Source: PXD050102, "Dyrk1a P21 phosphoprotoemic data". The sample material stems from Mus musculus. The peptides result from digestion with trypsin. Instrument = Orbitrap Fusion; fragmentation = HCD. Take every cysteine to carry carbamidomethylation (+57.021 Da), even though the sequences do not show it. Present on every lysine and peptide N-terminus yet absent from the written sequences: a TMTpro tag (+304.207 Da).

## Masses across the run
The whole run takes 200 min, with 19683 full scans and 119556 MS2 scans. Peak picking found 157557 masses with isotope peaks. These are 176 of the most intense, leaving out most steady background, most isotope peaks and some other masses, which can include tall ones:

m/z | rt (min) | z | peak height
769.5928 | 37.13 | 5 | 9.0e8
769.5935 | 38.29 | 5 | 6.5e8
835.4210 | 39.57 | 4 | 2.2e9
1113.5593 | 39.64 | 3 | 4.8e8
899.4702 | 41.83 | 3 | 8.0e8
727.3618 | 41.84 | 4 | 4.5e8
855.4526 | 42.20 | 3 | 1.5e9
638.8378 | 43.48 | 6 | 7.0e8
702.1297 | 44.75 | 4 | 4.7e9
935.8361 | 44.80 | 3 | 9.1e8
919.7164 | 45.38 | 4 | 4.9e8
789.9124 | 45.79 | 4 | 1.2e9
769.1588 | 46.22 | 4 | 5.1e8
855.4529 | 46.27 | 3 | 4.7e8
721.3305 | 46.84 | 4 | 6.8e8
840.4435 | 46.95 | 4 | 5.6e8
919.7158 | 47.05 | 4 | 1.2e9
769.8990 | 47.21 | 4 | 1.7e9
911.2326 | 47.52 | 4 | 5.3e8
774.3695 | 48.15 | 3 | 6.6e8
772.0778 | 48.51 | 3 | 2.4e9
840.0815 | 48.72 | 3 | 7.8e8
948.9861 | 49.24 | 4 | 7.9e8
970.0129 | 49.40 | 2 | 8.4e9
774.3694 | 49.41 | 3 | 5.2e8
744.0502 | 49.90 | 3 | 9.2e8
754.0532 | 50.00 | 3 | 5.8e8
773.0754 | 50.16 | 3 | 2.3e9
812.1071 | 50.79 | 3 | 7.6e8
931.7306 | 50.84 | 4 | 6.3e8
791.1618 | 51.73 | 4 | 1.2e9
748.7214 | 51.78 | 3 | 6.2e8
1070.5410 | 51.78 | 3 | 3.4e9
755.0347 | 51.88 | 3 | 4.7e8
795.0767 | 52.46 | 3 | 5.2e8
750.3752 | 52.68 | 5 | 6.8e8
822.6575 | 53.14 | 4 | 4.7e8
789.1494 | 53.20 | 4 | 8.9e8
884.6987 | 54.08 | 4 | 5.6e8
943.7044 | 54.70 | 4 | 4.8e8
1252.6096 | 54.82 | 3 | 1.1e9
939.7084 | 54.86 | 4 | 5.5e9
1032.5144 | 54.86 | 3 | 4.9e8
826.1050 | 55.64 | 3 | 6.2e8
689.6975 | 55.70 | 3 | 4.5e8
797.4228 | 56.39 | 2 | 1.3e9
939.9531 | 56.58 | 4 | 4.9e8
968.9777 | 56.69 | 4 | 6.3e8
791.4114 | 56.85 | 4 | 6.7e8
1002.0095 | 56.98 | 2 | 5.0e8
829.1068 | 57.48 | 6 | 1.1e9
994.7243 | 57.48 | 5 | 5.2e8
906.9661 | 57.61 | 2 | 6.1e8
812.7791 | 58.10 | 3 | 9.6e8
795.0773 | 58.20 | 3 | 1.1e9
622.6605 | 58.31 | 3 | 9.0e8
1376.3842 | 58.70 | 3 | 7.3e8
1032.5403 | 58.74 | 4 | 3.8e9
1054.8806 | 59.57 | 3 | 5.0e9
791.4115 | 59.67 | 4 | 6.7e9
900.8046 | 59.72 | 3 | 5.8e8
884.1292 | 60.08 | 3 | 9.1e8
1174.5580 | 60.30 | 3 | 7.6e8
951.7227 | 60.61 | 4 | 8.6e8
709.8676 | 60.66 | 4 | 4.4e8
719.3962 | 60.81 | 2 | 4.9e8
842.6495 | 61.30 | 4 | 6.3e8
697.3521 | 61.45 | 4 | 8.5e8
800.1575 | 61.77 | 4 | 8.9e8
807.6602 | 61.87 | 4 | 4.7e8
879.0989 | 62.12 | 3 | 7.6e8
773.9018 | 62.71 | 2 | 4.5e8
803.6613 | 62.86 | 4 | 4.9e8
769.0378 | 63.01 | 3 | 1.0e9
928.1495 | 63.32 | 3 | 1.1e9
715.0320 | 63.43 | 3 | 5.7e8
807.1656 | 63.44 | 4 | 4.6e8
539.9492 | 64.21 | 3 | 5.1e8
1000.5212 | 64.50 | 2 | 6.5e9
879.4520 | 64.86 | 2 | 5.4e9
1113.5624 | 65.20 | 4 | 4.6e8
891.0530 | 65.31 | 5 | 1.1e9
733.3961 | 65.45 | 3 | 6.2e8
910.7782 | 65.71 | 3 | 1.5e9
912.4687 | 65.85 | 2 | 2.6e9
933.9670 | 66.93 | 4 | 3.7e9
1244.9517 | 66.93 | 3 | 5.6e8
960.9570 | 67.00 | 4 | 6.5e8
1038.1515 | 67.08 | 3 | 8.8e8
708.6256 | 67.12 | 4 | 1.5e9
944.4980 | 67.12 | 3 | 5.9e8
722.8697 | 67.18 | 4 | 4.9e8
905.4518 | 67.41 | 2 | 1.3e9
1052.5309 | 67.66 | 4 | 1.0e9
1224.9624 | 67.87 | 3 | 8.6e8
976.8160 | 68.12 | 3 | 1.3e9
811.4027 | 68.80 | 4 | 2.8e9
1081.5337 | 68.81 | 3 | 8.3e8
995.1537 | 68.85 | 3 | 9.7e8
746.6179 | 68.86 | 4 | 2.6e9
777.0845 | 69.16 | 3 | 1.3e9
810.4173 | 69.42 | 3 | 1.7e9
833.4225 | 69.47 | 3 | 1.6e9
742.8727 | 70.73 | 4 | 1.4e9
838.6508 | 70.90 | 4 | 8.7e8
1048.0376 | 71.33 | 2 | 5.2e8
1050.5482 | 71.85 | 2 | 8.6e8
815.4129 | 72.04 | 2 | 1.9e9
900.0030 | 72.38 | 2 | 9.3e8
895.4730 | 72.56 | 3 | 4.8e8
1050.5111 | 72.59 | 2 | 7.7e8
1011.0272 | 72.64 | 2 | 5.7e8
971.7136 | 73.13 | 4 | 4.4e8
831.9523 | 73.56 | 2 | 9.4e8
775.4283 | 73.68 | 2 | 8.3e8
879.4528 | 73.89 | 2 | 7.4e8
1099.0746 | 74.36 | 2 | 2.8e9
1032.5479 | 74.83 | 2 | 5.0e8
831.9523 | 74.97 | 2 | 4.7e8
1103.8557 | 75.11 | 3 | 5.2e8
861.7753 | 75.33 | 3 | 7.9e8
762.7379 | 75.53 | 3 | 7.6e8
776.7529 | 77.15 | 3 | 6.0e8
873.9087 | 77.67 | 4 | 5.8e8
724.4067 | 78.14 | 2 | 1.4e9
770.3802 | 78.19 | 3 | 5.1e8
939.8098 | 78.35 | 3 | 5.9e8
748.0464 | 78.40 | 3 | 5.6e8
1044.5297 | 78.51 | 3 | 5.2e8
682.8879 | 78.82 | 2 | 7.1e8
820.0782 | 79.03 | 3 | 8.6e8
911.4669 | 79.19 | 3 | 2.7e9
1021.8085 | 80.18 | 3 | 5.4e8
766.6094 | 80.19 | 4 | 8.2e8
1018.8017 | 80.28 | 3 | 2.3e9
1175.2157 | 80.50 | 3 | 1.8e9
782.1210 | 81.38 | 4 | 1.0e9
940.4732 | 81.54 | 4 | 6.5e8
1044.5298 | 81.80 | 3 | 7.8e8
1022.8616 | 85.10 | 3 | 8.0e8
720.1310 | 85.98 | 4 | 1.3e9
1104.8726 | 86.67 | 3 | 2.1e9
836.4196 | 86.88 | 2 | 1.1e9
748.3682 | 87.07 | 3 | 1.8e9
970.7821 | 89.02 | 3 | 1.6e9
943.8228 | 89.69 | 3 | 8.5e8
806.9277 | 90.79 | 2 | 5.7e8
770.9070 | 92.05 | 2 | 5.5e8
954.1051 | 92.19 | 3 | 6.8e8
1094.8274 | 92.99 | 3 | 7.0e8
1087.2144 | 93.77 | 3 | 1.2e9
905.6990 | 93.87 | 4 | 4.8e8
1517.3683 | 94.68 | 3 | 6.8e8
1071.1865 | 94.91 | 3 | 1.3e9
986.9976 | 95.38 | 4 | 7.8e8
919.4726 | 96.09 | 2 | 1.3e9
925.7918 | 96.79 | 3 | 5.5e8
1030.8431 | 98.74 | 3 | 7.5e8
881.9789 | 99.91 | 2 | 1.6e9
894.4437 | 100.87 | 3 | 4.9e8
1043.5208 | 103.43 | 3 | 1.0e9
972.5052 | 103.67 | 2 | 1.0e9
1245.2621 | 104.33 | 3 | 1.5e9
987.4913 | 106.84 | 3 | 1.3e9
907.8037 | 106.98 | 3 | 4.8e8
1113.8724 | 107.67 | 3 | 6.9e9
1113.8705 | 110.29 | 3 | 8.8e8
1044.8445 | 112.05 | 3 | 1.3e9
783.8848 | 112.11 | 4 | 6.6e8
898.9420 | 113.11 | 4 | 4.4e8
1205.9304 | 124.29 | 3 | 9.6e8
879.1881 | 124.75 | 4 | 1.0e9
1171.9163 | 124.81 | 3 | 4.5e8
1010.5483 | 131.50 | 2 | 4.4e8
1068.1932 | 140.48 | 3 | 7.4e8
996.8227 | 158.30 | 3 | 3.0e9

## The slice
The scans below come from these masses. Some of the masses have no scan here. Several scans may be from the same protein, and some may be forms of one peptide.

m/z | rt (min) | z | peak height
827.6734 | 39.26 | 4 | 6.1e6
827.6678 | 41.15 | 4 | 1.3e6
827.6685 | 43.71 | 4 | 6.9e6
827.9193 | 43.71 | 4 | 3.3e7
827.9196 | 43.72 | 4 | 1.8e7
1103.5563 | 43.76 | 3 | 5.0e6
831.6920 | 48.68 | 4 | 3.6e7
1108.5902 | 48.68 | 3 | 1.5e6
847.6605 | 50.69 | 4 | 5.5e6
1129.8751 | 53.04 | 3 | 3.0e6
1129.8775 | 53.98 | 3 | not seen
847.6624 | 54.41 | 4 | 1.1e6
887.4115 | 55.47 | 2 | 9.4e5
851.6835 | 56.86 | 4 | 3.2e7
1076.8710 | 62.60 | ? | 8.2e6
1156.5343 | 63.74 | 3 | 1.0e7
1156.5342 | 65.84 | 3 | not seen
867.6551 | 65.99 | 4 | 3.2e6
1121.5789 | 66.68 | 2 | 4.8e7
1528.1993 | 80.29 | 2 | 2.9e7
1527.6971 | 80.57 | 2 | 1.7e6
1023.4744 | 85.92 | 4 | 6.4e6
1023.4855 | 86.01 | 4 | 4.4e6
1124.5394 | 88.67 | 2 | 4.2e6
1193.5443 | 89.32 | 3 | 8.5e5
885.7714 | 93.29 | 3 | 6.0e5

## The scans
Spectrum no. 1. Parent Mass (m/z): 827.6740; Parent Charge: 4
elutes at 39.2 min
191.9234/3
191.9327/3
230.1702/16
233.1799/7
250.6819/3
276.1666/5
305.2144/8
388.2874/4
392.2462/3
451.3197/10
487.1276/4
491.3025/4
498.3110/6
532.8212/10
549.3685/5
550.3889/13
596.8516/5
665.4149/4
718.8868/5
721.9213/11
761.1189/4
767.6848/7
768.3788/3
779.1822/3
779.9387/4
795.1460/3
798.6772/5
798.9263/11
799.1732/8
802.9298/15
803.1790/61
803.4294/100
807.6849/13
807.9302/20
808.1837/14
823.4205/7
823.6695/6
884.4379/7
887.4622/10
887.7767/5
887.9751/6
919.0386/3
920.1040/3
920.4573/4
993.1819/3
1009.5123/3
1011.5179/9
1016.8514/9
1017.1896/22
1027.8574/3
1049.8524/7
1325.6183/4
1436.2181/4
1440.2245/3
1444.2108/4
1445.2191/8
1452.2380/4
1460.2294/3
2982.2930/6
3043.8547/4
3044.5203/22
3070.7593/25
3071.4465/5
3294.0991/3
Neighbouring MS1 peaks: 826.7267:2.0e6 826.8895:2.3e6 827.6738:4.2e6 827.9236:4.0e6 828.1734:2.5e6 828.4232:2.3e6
Matches:
1. SGKNS(ph)QEDSEDSEEKDVK: 99%
From: Nuclear ubiquitous casein and cyclin-dependent kinase substrate 1 (Nucks1, Q80XU3)
Annotation: 305.2144: tag ion, 392.2462: b1, 451.3197: y1, 498.3110: b4 2+, 532.8212: b5-H3PO4 2+, 549.3685: y4 2+, 550.3889: y2, 596.8516: b6-H3PO4 2+, 665.4149: y3, 718.8868: b8-H3PO4 2+, 721.9213: y7 2+, 803.1790: precursor-H3PO4 4+, 803.4294: precursor-H3PO4 4+ isotope, 823.4205: precursor-NH3 4+, 823.6695: precursor-NH3 4+ isotope, 884.4379: b11-H3PO4 2+, 920.1040: b16 3+, 1009.5123: y12 2+

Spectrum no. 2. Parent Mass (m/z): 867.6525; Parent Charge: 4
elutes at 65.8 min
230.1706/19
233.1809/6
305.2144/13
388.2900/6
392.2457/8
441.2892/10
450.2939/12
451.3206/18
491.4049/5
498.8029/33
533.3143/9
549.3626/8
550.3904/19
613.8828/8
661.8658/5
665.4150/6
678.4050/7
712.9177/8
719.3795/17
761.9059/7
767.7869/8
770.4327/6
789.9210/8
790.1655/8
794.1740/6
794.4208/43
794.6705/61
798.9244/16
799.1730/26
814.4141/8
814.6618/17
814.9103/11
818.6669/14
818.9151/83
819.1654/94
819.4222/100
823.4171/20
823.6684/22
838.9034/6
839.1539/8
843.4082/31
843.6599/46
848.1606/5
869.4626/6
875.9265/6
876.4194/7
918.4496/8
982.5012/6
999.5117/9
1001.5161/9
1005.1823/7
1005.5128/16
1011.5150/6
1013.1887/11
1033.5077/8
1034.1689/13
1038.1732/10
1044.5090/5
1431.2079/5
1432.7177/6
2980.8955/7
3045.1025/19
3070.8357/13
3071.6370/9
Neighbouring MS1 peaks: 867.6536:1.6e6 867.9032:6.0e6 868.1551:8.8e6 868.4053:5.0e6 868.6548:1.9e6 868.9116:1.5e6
Relative to scan 1, the neutral mass is about 159.91 Da heavier. Shared peaks include scan 1's b1, y1, y2, y3 and y4 2+.
Matches:
1. SGKNS(ph)QEDS(ph)EDS(ph)EEKDVK: 90%
From: Nuclear ubiquitous casein and cyclin-dependent kinase substrate 1 (Nucks1, Q80XU3)
Annotation: 305.2144: tag ion, 392.2457: b1, 441.2892: b3 2+, 451.3206: y1, 549.3626: y4 2+, 550.3904: y2, 613.8828: y5 2+, 665.4150: y3, 678.4050: y6 2+, 712.9177: y7-H3PO4 2+, 761.9059: y7 2+, 770.4327: y8-H3PO4 2+, 819.4222: y8 2+, 918.4496: y10-H3PO4 2+

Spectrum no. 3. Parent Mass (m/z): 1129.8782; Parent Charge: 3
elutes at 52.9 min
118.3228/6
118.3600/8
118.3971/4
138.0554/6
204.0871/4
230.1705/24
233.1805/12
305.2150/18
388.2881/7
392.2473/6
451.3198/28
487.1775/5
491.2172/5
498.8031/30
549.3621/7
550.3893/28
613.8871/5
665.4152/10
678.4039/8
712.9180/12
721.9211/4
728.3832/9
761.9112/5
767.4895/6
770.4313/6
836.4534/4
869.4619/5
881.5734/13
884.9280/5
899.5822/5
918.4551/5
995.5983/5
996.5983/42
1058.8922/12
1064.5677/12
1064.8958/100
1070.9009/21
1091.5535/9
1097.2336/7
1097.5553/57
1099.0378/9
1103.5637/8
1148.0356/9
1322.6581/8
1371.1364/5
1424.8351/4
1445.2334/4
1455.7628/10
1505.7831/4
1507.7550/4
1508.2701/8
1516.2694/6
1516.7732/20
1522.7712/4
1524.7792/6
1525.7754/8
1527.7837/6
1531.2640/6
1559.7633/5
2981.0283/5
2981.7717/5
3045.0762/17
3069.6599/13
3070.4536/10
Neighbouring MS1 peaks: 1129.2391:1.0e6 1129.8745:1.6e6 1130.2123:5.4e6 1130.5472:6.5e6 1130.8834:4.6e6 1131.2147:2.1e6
Against scan 1, the neutral mass is about 79.95 Da heavier. The peaks in common include scan 1's b1, y1, y2, y3 and y4 2+. Moved by the same mass, divided by the ion's charge: scan 1's y7 2+ to 761.9112.
Matches:
1. SGKNSQEDS(ph)EDS(ph)EEKDVK: 80%
2. SGKNS(ph)QEDSEDS(ph)EEKDVK: 15%
From: Nuclear ubiquitous casein and cyclin-dependent kinase substrate 1 (Nucks1, Q80XU3)
Annotation, taking the likeliest candidate: 305.2150: tag ion, 392.2473: b1, 451.3198: y1, 549.3621: y4 2+, 550.3893: y2, 613.8871: y5 2+, 665.4152: y3, 678.4039: y6 2+, 712.9180: y7-H3PO4 2+, 761.9112: y7 2+, 770.4313: y8-H3PO4 2+, 881.5734: b3, 918.4551: y10-H3PO4 2+, 995.5983: b4, 1097.2336: precursor-H3PO4 3+, 1148.0356: y14-H3PO4 2+, 1424.8351: y7-H3PO4, 1505.7831: y7-NH3

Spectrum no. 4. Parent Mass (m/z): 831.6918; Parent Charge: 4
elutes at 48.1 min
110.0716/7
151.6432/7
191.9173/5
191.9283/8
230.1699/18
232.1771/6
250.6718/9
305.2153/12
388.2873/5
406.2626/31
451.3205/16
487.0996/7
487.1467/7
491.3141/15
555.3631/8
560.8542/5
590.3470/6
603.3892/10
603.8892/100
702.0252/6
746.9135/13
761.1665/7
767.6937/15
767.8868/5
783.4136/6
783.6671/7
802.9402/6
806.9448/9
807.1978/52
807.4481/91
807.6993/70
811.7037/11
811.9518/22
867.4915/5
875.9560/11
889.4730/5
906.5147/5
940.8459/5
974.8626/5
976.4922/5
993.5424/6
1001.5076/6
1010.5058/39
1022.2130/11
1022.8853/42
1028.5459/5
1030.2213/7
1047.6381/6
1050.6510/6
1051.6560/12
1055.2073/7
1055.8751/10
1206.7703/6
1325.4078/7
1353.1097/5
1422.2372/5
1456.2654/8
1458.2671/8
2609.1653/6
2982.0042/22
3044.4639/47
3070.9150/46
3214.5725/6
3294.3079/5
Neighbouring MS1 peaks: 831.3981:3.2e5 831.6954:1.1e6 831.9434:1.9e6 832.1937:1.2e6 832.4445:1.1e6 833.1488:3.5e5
Matches:
1. TPSPKEEDEEAES(ph)PPEKK: 90%
From: Nuclear ubiquitous casein and cyclin-dependent kinase substrate 1 (Nucks1, Q80XU3)
Annotation: 305.2153: tag ion, 406.2626: b1, 451.3205: y1, 555.3631: y4 2+, 590.3470: b3, 603.8892: y5 2+, 746.9135: b8 2+, 807.1978: precursor-H3PO4 4+, 807.4481: precursor-H3PO4 4+ isotope, 807.6993: precursor-H3PO4 4+ 2nd isotope, 875.9560: b10 2+, 1010.5058: b13-H3PO4 2+, 1206.7703: y5

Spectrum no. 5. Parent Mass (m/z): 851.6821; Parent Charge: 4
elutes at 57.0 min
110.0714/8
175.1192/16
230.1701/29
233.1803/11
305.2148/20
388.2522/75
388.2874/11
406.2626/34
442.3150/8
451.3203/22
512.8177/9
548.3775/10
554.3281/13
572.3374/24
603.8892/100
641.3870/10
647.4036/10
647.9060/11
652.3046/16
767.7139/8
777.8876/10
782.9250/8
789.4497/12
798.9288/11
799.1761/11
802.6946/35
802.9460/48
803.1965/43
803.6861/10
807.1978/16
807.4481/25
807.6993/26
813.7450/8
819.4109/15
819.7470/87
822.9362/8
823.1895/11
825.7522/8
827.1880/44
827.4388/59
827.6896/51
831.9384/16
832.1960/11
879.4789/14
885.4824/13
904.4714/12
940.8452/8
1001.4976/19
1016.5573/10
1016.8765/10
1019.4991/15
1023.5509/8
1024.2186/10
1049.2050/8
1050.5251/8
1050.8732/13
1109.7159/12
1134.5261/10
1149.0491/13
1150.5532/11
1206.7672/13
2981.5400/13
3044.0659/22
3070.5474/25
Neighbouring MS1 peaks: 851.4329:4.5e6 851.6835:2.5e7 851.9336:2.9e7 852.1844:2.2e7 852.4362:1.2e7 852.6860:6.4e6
Compared with scan 4, this peptide measures about 79.96 Da heavier. Shared peaks include scan 4's y1, y5 and y5 2+.
Matches:
1. T(ph)PS(ph)PKEEDEEAESPPEKK: 75%
2. TPS(ph)PKEEDEEAES(ph)PPEKK: 15%
From: Nuclear ubiquitous casein and cyclin-dependent kinase substrate 1 (Nucks1, Q80XU3)
Annotation, taking the likeliest candidate: 305.2148: tag ion, 442.3150: y2 2+, 451.3203: y1, 603.8892: y5 2+, 647.4036: y6 2+, 647.9060: y6 2+ isotope, 652.3046: b3-H3PO4, 777.8876: b8-H3PO4 2+, 827.1880: precursor-H3PO4 4+, 827.4388: precursor-H3PO4 4+ isotope, 827.6896: precursor-H3PO4 4+ 2nd isotope, 885.4824: y15 3+, 1109.7159: y4, 1206.7672: y5

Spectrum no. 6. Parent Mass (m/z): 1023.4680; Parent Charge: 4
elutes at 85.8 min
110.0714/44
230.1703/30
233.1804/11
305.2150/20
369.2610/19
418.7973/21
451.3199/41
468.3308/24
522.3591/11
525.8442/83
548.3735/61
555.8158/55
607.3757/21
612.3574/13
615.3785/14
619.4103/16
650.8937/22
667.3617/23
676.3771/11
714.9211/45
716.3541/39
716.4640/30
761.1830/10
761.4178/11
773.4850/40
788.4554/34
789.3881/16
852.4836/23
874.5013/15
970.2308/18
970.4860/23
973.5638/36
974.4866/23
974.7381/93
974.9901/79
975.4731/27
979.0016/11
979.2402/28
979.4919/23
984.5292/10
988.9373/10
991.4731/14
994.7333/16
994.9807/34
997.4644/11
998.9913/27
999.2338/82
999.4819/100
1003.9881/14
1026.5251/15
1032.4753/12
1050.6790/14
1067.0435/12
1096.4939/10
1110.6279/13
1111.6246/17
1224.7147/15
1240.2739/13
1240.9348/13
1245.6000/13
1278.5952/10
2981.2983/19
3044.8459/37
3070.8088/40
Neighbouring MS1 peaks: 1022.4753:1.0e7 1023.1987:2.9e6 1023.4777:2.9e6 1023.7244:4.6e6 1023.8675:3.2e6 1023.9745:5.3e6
Matches:
1. KVVDYSQFQES(ph)DDADEDYGRDS(ph)GPPAK: 90%
From: Nuclear ubiquitous casein and cyclin-dependent kinase substrate 1 (Nucks1, Q80XU3)
Annotation: 305.2150: tag ion, 369.2610: b1 2+, 418.7973: b2 2+, 451.3199: y1, 468.3308: b3 2+, 522.3591: y2, 525.8442: b4 2+, 607.3757: b5 2+, 619.4103: y3, 650.8937: b6 2+, 667.3617: y10-H3PO4 2+, 714.9211: b7 2+, 716.3541: y10 2+, 716.4640: y4, 773.4850: y5, 788.4554: b8 2+, 852.4836: b9 2+, 988.9373: y15 2+, 997.4644: y16-H3PO4 2+, 1050.6790: b4

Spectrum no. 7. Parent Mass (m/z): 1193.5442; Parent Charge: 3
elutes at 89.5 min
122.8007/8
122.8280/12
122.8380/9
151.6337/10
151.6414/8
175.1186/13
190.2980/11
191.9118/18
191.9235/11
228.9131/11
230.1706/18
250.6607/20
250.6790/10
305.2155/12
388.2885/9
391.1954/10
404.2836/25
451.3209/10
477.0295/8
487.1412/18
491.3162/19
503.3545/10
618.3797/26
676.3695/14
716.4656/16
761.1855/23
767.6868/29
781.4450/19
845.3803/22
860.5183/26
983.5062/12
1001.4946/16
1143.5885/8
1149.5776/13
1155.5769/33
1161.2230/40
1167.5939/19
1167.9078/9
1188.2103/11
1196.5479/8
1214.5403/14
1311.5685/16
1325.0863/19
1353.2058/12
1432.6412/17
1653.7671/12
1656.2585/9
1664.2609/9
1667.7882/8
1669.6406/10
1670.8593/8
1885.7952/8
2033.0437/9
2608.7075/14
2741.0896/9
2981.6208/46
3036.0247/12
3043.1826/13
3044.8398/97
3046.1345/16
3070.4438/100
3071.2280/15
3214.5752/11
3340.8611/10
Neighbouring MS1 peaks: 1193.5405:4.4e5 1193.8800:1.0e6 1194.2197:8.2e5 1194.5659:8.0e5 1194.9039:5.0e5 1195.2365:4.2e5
Matches:
1. VVDYSQFQES(ph)DDADEDYGRDSGPPAK: 40%
2. VVDYS(ph)QFQESDDADEDYGRDSGPPAK: 40%
3. VVDYSQFQESDDADEDY(ph)GRDSGPPAK: 10%
From: Nuclear ubiquitous casein and cyclin-dependent kinase substrate 1 (Nucks1, Q80XU3)
Annotation, taking the likeliest candidate: 305.2155: tag ion, 404.2836: b1, 451.3209: y1, 503.3545: b2, 618.3797: b3, 676.3695: y10 2+, 716.4656: y4, 781.4450: b4, 860.5183: y6

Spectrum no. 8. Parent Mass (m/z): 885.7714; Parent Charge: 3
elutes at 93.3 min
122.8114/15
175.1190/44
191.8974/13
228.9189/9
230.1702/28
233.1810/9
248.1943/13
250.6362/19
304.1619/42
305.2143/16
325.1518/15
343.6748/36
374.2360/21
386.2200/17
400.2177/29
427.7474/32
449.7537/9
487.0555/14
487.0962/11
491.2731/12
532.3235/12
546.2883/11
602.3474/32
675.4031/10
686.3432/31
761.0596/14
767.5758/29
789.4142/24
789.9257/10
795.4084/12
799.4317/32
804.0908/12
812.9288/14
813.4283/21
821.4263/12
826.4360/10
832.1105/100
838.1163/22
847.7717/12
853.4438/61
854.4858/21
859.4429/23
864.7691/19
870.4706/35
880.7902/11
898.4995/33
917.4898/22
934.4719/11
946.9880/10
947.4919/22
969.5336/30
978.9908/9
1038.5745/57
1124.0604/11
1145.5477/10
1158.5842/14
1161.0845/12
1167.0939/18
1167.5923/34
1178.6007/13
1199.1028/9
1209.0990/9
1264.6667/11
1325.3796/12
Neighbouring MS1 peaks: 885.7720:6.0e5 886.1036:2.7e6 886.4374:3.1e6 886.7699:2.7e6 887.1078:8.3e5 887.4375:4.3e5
Matches:
1. HEDLVAPS(ph)ASPEPSPPQPLFR: 80%
Annotation: 175.1190: y1, 305.2143: tag ion, 343.6748: b3 2+, 400.2177: b4 2+, 427.7474: y7 2+, 449.7537: b5 2+, 532.3235: y4, 686.3432: b3, 799.4317: b4, 854.4858: y7, 898.4995: b5, 969.5336: b6, 1038.5745: y9, 1264.6667: y11

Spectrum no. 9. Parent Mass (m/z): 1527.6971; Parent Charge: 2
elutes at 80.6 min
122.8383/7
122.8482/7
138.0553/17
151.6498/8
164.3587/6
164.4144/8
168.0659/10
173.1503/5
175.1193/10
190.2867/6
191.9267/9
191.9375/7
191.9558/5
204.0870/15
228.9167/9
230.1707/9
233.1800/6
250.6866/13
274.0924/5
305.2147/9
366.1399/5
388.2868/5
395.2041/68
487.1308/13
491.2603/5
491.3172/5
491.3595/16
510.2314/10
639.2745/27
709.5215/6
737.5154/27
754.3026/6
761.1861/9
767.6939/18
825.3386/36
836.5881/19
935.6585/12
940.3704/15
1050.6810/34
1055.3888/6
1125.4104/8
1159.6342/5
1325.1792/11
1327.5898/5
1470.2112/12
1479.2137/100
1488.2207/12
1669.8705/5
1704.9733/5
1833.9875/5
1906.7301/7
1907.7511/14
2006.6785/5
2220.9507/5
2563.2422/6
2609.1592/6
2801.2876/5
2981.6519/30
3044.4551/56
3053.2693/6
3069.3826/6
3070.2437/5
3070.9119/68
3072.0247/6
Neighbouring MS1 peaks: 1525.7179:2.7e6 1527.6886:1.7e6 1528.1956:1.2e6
Matches:
1. KVVDYS(ph)QFQESDDADEDYGR: 75%
2. KVVDYSQFQES(ph)DDADEDYGR: 20%
From: Nuclear ubiquitous casein and cyclin-dependent kinase substrate 1 (Nucks1, Q80XU3)
Annotation, taking the likeliest candidate: 175.1193: y1, 305.2147: tag ion, 395.2041: y3, 510.2314: y4, 639.2745: y5, 709.5215: a1, 737.5154: b1, 754.3026: y6, 825.3386: y7, 836.5881: b2, 935.6585: b3, 940.3704: y8, 1050.6810: b4, 1055.3888: y9, 1906.7301: y16-H3PO4

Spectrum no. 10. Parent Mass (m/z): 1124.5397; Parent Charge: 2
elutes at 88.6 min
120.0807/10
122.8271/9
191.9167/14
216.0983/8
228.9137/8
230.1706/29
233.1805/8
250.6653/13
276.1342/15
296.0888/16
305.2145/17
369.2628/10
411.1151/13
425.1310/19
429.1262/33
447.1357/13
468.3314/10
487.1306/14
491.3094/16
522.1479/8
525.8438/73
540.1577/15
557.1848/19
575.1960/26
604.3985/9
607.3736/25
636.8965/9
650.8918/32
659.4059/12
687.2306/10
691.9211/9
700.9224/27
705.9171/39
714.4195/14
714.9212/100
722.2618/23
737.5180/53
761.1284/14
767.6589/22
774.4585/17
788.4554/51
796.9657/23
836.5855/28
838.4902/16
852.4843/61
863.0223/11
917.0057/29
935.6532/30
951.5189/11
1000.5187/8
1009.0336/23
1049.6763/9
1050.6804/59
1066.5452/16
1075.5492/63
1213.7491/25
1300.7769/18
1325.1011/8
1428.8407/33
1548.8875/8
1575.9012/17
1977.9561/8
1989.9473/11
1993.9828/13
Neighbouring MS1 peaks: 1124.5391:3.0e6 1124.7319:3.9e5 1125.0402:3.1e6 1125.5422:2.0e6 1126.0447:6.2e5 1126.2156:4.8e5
Relative to scan 6, this peptide measures about 1842.78 Da lighter. Recurring here: scan 6's b4, b6 2+, b7 2+, b8 2+ and b9 2+.
Matches:
1. KVVDYSQFQES(ph)DD: 99%
From: Nuclear ubiquitous casein and cyclin-dependent kinase substrate 1 (Nucks1, Q80XU3)
Annotation: 120.0807: immonium F, 216.0983: internal SQ, 276.1342: internal QF, 305.2145: tag ion, 447.1357: y4-H3PO4, 575.1960: y5-H3PO4, 650.8918: b6 2+, 705.9171: b7-H2O 2+, 714.9212: b7 2+, 722.2618: y6-H3PO4, 737.5180: b1, 788.4554: b8 2+, 836.5855: b2, 852.4843: b9 2+, 917.0057: b10 2+, 935.6532: b3, 951.5189: b11-H3PO4 2+, 1009.0336: b12-H3PO4 2+, 1050.6804: b4, 1075.5492: precursor-H3PO4 2+, 1213.7491: b5, 1300.7769: b6, 1428.8407: b7, 1575.9012: b8

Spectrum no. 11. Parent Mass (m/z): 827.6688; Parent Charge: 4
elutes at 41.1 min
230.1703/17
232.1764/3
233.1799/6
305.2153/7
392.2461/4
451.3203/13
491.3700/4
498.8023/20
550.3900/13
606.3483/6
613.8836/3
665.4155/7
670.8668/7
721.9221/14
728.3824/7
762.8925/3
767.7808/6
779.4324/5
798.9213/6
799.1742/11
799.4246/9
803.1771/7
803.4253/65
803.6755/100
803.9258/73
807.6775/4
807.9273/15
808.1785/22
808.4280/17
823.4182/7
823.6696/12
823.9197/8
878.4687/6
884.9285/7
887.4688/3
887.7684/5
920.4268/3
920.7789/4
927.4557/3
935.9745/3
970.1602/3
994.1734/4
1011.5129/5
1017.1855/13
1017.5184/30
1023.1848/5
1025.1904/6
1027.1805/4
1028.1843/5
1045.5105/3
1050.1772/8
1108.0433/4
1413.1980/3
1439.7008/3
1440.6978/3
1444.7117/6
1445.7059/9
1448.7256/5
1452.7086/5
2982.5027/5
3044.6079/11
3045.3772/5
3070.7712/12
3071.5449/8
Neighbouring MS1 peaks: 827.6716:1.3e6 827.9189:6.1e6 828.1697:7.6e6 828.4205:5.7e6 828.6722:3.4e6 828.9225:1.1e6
The same precursor as scan 1, but 2 min later. A modification may sit on another residue here, which would move the fragments between the two sites. Shared peaks include scan 1's b1, y1, y2, y3 and y7 2+.
Matches:
1. SGKNSQEDS(ph)EDSEEKDVK: 85%
From: Nuclear ubiquitous casein and cyclin-dependent kinase substrate 1 (Nucks1, Q80XU3)
Annotation: 305.2153: tag ion, 392.2461: b1, 451.3203: y1, 550.3900: y2, 613.8836: y5 2+, 665.4155: y3, 721.9221: y7 2+, 779.4324: y8 2+, 803.1771: precursor-H3PO4 4+, 823.4182: precursor-NH3 4+, 823.6696: precursor-NH3 4+ isotope, 823.9197: precursor-NH3 4+ 2nd isotope, 878.4687: y10-H3PO4 2+, 927.4557: y10 2+, 935.9745: y11-H3PO4 2+, 1108.0433: y14-H3PO4 2+

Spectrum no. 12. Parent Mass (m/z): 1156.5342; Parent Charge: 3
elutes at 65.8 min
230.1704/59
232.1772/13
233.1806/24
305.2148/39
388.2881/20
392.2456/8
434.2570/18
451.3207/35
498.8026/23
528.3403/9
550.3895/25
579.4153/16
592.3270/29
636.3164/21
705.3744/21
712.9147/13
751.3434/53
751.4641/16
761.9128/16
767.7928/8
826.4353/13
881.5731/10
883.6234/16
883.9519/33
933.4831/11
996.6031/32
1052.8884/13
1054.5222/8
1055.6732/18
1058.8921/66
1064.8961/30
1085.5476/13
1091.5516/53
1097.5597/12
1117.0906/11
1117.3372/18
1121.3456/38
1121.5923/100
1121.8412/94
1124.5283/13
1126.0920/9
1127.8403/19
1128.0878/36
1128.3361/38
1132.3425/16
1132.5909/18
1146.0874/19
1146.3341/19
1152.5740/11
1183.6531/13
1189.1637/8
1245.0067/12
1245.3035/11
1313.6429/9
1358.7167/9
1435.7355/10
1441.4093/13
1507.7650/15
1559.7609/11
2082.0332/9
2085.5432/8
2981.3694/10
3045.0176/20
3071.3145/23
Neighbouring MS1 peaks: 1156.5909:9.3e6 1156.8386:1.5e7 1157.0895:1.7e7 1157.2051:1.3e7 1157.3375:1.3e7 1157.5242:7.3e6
Same neutral mass as scan 2, at another charge and at about the same time. The peaks in common include that scan's b1, y1, y2 and y7 2+.
Matches:
1. SGKNS(ph)QEDS(ph)EDS(ph)EEKDVK: 70%
From: Nuclear ubiquitous casein and cyclin-dependent kinase substrate 1 (Nucks1, Q80XU3), if the peptide is right
Annotation: 305.2148: tag ion, 392.2456: b1, 451.3207: y1, 550.3895: y2, 712.9147: y7-H3PO4 2+, 761.9128: y7 2+, 881.5731: b3, 883.9519: y9 2+

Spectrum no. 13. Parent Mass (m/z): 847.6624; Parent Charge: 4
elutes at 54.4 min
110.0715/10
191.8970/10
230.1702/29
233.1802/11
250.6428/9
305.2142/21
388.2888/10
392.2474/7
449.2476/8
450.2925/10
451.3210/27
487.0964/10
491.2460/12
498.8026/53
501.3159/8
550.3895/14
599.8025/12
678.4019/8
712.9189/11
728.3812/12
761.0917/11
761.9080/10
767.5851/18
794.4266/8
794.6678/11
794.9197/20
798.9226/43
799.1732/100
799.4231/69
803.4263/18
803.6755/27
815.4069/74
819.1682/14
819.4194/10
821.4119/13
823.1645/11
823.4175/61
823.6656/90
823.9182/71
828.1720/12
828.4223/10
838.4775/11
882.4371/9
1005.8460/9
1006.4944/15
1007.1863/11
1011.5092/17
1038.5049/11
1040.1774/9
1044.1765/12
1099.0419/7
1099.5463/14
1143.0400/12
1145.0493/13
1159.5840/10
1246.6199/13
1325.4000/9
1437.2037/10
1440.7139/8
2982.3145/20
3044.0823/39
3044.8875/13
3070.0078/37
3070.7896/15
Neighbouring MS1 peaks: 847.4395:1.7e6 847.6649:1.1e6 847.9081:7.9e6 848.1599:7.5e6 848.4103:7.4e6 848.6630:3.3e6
Matches:
1. SGKNS(ph)QEDSEDS(ph)EEKDVK: 45%
2. SGKNSQEDS(ph)EDS(ph)EEKDVK: 40%
From: Nuclear ubiquitous casein and cyclin-dependent kinase substrate 1 (Nucks1, Q80XU3)
Annotation, taking the likeliest candidate: 305.2142: tag ion, 392.2474: b1, 451.3210: y1, 550.3895: y2, 678.4019: y6 2+, 712.9189: y7-H3PO4 2+, 761.9080: y7 2+, 819.4194: y8 2+, 823.1645: precursor-H3PO4 4+

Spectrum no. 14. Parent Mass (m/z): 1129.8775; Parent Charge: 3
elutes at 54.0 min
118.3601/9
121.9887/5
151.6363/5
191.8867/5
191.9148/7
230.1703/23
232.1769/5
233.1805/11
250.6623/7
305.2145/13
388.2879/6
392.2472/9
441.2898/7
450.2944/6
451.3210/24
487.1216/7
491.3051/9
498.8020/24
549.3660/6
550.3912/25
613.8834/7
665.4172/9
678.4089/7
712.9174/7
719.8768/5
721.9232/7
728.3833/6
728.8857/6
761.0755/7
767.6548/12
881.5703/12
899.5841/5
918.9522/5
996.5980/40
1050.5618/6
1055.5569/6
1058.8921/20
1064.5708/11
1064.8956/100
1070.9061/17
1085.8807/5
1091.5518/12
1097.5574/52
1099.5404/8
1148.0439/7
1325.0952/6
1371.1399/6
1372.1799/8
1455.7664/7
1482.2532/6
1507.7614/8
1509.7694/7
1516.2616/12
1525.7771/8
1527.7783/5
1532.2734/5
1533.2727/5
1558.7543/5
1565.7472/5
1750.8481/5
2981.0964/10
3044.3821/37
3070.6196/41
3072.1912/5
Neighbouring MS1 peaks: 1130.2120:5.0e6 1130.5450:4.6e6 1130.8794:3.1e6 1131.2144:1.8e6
Matches:
1. SGKNS(ph)QEDSEDS(ph)EEKDVK: 35%
2. SGKNS(ph)QEDS(ph)EDSEEKDVK: 35%
3. SGKNSQEDS(ph)EDS(ph)EEKDVK: 30%
From: Nuclear ubiquitous casein and cyclin-dependent kinase substrate 1 (Nucks1, Q80XU3)
Annotation, taking the likeliest candidate: 305.2145: tag ion, 392.2472: b1, 441.2898: b3 2+, 451.3210: y1, 549.3660: y4 2+, 550.3912: y2, 613.8834: y5 2+, 665.4172: y3, 678.4089: y6 2+, 712.9174: y7-H3PO4 2+, 881.5703: b3, 918.9522: y10-NH3 2+, 1148.0439: y14-H3PO4 2+

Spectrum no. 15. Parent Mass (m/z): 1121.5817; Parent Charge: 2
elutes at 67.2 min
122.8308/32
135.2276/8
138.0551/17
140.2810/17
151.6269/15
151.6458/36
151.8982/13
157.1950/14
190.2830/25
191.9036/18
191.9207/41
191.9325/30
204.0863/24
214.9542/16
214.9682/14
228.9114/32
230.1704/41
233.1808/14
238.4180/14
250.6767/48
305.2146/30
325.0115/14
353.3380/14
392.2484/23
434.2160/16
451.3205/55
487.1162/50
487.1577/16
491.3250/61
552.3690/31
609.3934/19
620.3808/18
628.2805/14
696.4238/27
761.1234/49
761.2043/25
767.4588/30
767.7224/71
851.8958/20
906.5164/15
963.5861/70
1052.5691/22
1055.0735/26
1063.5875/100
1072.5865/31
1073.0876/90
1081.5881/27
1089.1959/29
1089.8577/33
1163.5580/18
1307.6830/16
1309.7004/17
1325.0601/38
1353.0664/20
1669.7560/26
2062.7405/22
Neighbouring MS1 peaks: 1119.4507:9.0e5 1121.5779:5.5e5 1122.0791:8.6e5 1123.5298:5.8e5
Matches:
1. SSFS(ph)EGQTAPVASGTK: 60%
2. SS(ph)FSEGQTAPVASGTK: 25%
From: Run domain Beclin-1-interacting and cysteine-rich domain-containing protein (Rubcn, Q80U62)
Annotation, taking the likeliest candidate: 305.2146: tag ion, 392.2484: b1, 451.3205: y1, 552.3690: y2, 609.3934: y3, 696.4238: y4, 767.4588: y5, 963.5861: y7, 1072.5865: precursor-H3PO4 2+

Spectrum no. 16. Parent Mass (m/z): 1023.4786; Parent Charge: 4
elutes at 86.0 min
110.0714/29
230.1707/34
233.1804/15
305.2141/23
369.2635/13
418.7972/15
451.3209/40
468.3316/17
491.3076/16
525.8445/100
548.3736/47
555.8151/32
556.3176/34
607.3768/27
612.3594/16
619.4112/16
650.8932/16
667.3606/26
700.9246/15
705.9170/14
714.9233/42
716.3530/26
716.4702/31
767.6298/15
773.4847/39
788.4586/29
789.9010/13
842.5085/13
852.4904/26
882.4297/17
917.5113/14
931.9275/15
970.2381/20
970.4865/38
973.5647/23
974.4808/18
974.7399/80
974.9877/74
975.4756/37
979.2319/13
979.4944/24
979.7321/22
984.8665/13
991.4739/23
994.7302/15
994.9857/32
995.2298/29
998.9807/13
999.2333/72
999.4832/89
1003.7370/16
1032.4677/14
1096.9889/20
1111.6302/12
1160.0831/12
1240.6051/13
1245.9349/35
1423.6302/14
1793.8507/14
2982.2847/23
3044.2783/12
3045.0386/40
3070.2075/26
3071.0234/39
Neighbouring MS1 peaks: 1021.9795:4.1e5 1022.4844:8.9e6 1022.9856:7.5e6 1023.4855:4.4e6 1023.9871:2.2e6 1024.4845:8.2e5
Same precursor as scan 6 and at about the same time. Recurring here: scan 6's b7 2+, b8 2+, b9 2+, y1, y3, y4, y5 and y10 2+.
Matches:
1. KVVDYSQFQES(ph)DDADEDYGRDS(ph)GPPAK: 99%
From: Nuclear ubiquitous casein and cyclin-dependent kinase substrate 1 (Nucks1, Q80XU3)
Annotation: 305.2141: tag ion, 369.2635: b1 2+, 418.7972: b2 2+, 451.3209: y1, 468.3316: b3 2+, 525.8445: b4 2+, 607.3768: b5 2+, 619.4112: y3, 650.8932: b6 2+, 667.3606: y10-H3PO4 2+, 705.9170: b7-H2O 2+, 714.9233: b7 2+, 716.3530: y10 2+, 716.4702: y4, 773.4847: y5, 788.4586: b8 2+, 842.5085: y6-H3PO4, 852.4904: b9 2+, 882.4297: y14-H3PO4 2+, 998.9807: precursor-H3PO4 4+

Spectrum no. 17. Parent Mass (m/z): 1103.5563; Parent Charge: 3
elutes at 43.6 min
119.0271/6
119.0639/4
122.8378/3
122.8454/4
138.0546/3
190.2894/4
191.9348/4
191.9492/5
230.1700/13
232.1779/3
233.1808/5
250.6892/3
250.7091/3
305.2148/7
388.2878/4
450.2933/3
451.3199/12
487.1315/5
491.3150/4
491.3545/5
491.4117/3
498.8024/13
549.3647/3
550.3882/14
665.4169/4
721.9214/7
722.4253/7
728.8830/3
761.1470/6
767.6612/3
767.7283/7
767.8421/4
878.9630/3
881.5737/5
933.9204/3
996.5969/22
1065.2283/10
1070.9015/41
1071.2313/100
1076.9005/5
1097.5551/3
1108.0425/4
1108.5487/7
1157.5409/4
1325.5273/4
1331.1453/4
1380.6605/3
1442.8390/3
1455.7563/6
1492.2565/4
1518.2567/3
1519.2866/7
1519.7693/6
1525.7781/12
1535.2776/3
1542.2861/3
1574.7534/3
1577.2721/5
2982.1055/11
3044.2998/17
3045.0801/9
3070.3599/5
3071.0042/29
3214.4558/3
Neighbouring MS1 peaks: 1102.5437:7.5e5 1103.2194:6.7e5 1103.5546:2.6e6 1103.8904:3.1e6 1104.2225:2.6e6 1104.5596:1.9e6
Against scan 1, this peptide measures about 0.98 Da heavier. Recurring here: scan 1's y1, y2, y3, y4 2+ and y7 2+. Moved by the same mass, divided by the ion's charge: scan 1's b4 2+ to 498.8024.
Matches:
1. SGKN(deam)S(ph)QEDSEDSEEKDVK: 90%
From: Nuclear ubiquitous casein and cyclin-dependent kinase substrate 1 (Nucks1, Q80XU3)
Annotation: 305.2148: tag ion, 451.3199: y1, 498.8024: b4 2+, 549.3647: y4 2+, 550.3882: y2, 665.4169: y3, 721.9214: y7 2+, 722.4253: y7 2+ isotope, 878.9630: y10-NH3 2+, 881.5737: b3, 933.9204: b11 2+, 996.5969: b4, 1070.9015: precursor-H3PO4 3+, 1071.2313: precursor-H3PO4 3+ isotope, 1097.5551: precursor-H2O 3+, 1108.0425: y14-H3PO4 2+, 1108.5487: y14-H3PO4 2+ isotope, 1331.1453: b16-H3PO4 2+, 1442.8390: y7

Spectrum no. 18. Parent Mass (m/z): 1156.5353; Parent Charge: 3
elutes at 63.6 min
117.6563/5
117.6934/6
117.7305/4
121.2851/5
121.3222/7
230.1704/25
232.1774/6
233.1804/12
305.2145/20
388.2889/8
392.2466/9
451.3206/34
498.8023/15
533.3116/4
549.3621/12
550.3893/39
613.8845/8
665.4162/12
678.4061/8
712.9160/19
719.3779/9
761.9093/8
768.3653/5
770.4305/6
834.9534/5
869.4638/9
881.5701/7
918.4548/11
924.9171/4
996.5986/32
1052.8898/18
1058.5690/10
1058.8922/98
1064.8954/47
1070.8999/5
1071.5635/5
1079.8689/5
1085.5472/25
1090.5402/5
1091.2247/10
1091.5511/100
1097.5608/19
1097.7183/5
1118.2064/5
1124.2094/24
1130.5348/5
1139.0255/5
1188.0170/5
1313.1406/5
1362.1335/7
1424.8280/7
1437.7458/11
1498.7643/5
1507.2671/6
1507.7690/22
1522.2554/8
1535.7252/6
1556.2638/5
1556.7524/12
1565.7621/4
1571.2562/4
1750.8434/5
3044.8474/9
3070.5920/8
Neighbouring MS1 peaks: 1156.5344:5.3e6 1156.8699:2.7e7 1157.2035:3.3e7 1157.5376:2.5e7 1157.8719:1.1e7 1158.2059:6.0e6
Same neutral mass as scan 2, at another charge, but 2 min earlier. Shared peaks include scan 2's b1, y1, y2, y3, y4 2+, y5 2+, y6 2+ and y7 2+.
Matches:
1. SGKNS(ph)QEDS(ph)EDS(ph)EEKDVK: 90%
From: Nuclear ubiquitous casein and cyclin-dependent kinase substrate 1 (Nucks1, Q80XU3)
Annotation: 305.2145: tag ion, 392.2466: b1, 451.3206: y1, 549.3621: y4 2+, 550.3893: y2, 613.8845: y5 2+, 665.4162: y3, 678.4061: y6 2+, 712.9160: y7-H3PO4 2+, 761.9093: y7 2+, 770.4305: y8-H3PO4 2+, 834.9534: y9-H3PO4 2+, 881.5701: b3, 918.4548: y10-H3PO4 2+, 1097.7183: y4, 1188.0170: y14-H3PO4 2+, 1424.8280: y7-H3PO4

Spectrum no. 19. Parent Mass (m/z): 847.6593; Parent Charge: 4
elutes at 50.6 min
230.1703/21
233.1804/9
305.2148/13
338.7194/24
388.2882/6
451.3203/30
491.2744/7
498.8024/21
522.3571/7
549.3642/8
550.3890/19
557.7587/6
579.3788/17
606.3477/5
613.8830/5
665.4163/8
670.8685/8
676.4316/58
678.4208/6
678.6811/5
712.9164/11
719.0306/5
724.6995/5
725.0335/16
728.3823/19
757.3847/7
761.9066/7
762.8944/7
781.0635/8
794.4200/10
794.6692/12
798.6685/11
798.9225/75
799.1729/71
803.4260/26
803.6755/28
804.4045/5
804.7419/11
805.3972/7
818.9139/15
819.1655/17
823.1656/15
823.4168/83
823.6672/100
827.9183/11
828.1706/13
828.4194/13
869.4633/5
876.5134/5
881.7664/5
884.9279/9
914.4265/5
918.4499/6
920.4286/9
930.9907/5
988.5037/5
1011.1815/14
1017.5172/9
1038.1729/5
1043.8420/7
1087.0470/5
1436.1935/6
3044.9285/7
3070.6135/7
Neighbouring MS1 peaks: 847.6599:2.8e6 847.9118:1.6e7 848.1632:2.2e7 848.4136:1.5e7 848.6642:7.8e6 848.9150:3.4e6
Compared with scan 1, this peptide measures about 79.94 Da heavier. Shared peaks include scan 1's y1, y2, y3 and y4 2+. Moved by the same mass, divided by the ion's charge: that scan's y7 2+ to 761.9066.
Matches:
1. SGKNSQEDS(ph)EDS(ph)EEKDVK: 80%
2. SGKNS(ph)QEDSEDS(ph)EEKDVK: 5%
From: Nuclear ubiquitous casein and cyclin-dependent kinase substrate 1 (Nucks1, Q80XU3)
Annotation, taking the likeliest candidate: 305.2148: tag ion, 451.3203: y1, 549.3642: y4 2+, 550.3890: y2, 613.8830: y5 2+, 665.4163: y3, 712.9164: y7-H3PO4 2+, 761.9066: y7 2+, 823.1656: precursor-H3PO4 4+, 918.4499: y10-H3PO4 2+

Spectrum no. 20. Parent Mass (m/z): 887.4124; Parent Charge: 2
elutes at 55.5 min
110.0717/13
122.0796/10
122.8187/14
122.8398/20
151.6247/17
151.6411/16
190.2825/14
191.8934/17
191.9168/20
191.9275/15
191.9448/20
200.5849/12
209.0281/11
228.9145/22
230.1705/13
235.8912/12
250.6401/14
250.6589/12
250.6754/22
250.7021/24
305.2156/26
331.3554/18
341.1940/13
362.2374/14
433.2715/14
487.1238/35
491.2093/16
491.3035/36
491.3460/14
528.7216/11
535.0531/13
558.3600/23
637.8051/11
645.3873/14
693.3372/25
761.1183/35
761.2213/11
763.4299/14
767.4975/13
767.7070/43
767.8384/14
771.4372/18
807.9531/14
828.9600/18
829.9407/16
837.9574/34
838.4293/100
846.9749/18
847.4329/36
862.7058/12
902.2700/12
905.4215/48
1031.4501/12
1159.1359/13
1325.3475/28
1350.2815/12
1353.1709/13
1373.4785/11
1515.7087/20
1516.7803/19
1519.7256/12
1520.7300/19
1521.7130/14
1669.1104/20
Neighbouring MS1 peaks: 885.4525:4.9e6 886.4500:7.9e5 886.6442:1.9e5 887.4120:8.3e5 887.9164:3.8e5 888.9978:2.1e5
Matches:
1. GPVSGS(ph)PDSMNVSR: 90%
From: Inhibitor of nuclear factor kappa-B kinase subunit beta (Ikbkb, O88351)
Annotation: 305.2156: tag ion, 362.2374: b1, 558.3600: b3, 645.3873: b4, 693.3372: y6, 771.4372: b6-H3PO4, 838.4293: precursor-H3PO4 2+, 905.4215: y8

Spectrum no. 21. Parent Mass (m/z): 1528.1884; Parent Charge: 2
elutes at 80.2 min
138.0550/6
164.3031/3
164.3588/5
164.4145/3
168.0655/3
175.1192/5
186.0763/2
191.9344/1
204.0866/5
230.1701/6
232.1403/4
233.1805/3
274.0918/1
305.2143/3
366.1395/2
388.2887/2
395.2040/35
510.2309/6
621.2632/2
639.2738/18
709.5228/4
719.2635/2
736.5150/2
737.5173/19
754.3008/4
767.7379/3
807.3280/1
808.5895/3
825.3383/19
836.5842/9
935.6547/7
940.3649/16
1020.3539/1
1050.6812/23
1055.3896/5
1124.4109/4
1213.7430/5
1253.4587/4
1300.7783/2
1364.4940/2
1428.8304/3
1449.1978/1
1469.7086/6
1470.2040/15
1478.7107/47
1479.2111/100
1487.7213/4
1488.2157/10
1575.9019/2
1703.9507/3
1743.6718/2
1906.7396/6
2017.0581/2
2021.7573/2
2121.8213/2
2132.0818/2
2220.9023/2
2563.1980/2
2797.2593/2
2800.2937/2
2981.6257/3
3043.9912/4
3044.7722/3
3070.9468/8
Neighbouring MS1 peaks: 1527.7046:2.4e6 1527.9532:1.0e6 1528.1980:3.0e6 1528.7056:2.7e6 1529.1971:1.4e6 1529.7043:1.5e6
Matches:
1. KVVDYSQFQES(ph)DDADEDYGR via the M+1 peak: 99%
From: Nuclear ubiquitous casein and cyclin-dependent kinase substrate 1 (Nucks1, Q80XU3)
Annotation: 175.1192: y1, 232.1403: y2, 305.2143: tag ion, 395.2040: y3, 510.2309: y4, 621.2632: y5-H2O, 639.2738: y5, 709.5228: a1, 737.5173: b1, 754.3008: y6, 807.3280: y7-H2O, 808.5895: a2, 825.3383: y7, 836.5842: b2, 935.6547: b3, 940.3649: y8, 1050.6812: b4, 1055.3896: y9, 1124.4109: y10-H3PO4, 1213.7430: b5, 1253.4587: y11-H3PO4, 1300.7783: b6, 1428.8304: b7, 1478.7107: precursor-H3PO4 2+, 1479.2111: precursor-H3PO4 2+ isotope, 1575.9019: b8, 1703.9507: b9, 1743.6718: y15-H3PO4, 1906.7396: y16-H3PO4, 2017.0581: b12-H3PO4, 2021.7573: y17-H3PO4, 2132.0818: b13-H3PO4

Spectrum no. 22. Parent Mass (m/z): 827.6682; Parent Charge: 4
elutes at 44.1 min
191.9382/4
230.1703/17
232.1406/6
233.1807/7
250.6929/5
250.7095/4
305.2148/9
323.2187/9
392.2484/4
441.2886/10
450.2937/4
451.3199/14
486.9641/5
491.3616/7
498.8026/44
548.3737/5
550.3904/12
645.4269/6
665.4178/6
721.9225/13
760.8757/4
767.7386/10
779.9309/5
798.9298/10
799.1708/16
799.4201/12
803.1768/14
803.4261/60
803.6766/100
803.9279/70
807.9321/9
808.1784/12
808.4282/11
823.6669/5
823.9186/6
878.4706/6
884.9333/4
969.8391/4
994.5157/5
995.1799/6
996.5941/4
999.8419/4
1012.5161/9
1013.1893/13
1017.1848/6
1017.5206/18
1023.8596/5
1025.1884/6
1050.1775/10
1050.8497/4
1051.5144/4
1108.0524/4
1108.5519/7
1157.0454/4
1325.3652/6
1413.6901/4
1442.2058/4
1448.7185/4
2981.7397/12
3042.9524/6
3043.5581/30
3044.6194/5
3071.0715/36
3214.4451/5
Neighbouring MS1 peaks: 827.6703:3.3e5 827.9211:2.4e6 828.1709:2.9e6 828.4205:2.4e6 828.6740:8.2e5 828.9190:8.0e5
Same precursor as scan 11, but 3 min later. The peaks in common include that scan's b1, y1, y2, y3 and y7 2+.
Matches:
1. SGKNSQEDS(ph)EDSEEKDVK: 80%
2. SGKNS(ph)QEDSEDSEEKDVK: 5%
From: Nuclear ubiquitous casein and cyclin-dependent kinase substrate 1 (Nucks1, Q80XU3)
Annotation, taking the likeliest candidate: 305.2148: tag ion, 392.2484: b1, 441.2886: b3 2+, 451.3199: y1, 550.3904: y2, 665.4178: y3, 721.9225: y7 2+, 803.1768: precursor-H3PO4 4+, 878.4706: y10-H3PO4 2+, 1108.0524: y14-H3PO4 2+, 1108.5519: y14-H3PO4 2+ isotope, 1157.0454: y14 2+

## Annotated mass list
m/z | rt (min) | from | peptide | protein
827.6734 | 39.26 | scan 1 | SGKNS(ph)QEDSEDSEEKDVK | Nucks1
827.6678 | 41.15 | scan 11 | SGKNSQEDS(ph)EDSEEKDVK | Nucks1
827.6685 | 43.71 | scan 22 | SGKNSQEDS(ph)EDSEEKDVK (site uncertain) | Nucks1
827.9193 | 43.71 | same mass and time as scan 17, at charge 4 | SGKN(deam)S(ph)QEDSEDSEEKDVK | Nucks1
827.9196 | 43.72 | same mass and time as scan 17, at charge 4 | SGKN(deam)S(ph)QEDSEDSEEKDVK | Nucks1
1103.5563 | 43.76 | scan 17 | SGKN(deam)S(ph)QEDSEDSEEKDVK | Nucks1
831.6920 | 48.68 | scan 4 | TPSPKEEDEEAES(ph)PPEKK | Nucks1
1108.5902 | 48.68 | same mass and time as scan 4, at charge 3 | TPSPKEEDEEAES(ph)PPEKK | Nucks1
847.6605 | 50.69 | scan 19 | SGKNSQEDS(ph)EDS(ph)EEKDVK (site uncertain) | Nucks1
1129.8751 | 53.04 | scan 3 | SGKNSQEDS(ph)EDS(ph)EEKDVK (site uncertain) | Nucks1
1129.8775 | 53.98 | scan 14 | SGKNS(ph)QEDSEDS(ph)EEKDVK (site uncertain) | Nucks1
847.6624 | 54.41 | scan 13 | SGKNS(ph)QEDSEDS(ph)EEKDVK (site uncertain) | Nucks1
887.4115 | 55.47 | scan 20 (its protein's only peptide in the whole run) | GPVSGS(ph)PDSMNVSR | Ikbkb (rests on one peptide)
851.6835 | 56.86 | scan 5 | T(ph)PS(ph)PKEEDEEAESPPEKK (site uncertain) | Nucks1
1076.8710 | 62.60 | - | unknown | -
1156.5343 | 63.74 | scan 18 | SGKNS(ph)QEDS(ph)EDS(ph)EEKDVK | Nucks1
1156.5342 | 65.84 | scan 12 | SGKNS(ph)QEDS(ph)EDS(ph)EEKDVK (uncertain) | Nucks1, if the peptide is right
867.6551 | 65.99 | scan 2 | SGKNS(ph)QEDS(ph)EDS(ph)EEKDVK | Nucks1
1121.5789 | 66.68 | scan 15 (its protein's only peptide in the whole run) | SSFS(ph)EGQTAPVASGTK (site uncertain) | Rubcn (rests on one peptide)
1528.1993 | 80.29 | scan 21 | KVVDYSQFQES(ph)DDADEDYGR via the M+1 peak | Nucks1
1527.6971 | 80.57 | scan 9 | KVVDYS(ph)QFQESDDADEDYGR (site uncertain) | Nucks1
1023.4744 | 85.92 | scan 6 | KVVDYSQFQES(ph)DDADEDYGRDS(ph)GPPAK | Nucks1
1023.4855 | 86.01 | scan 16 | KVVDYSQFQES(ph)DDADEDYGRDS(ph)GPPAK | Nucks1
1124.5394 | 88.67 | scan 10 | KVVDYSQFQES(ph)DD | Nucks1
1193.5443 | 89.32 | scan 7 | VVDYSQFQES(ph)DDADEDYGRDSGPPAK (site uncertain) | Nucks1
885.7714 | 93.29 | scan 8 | HEDLVAPS(ph)ASPEPSPPQPLFR (uncertain) | -

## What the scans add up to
- Scans 1, 2, 3, 4, 5, 6, 7, 9, 10, 11, 13, 14, 16, 17, 18, 19, 21 and 22: 6 peptides of Nuclear ubiquitous casein and cyclin-dependent kinase substrate 1 (Nucks1, Q80XU3). These scans cover residues 9-35, 50-67 and 202-219 of its 234 residues. Scan 12 may belong here too.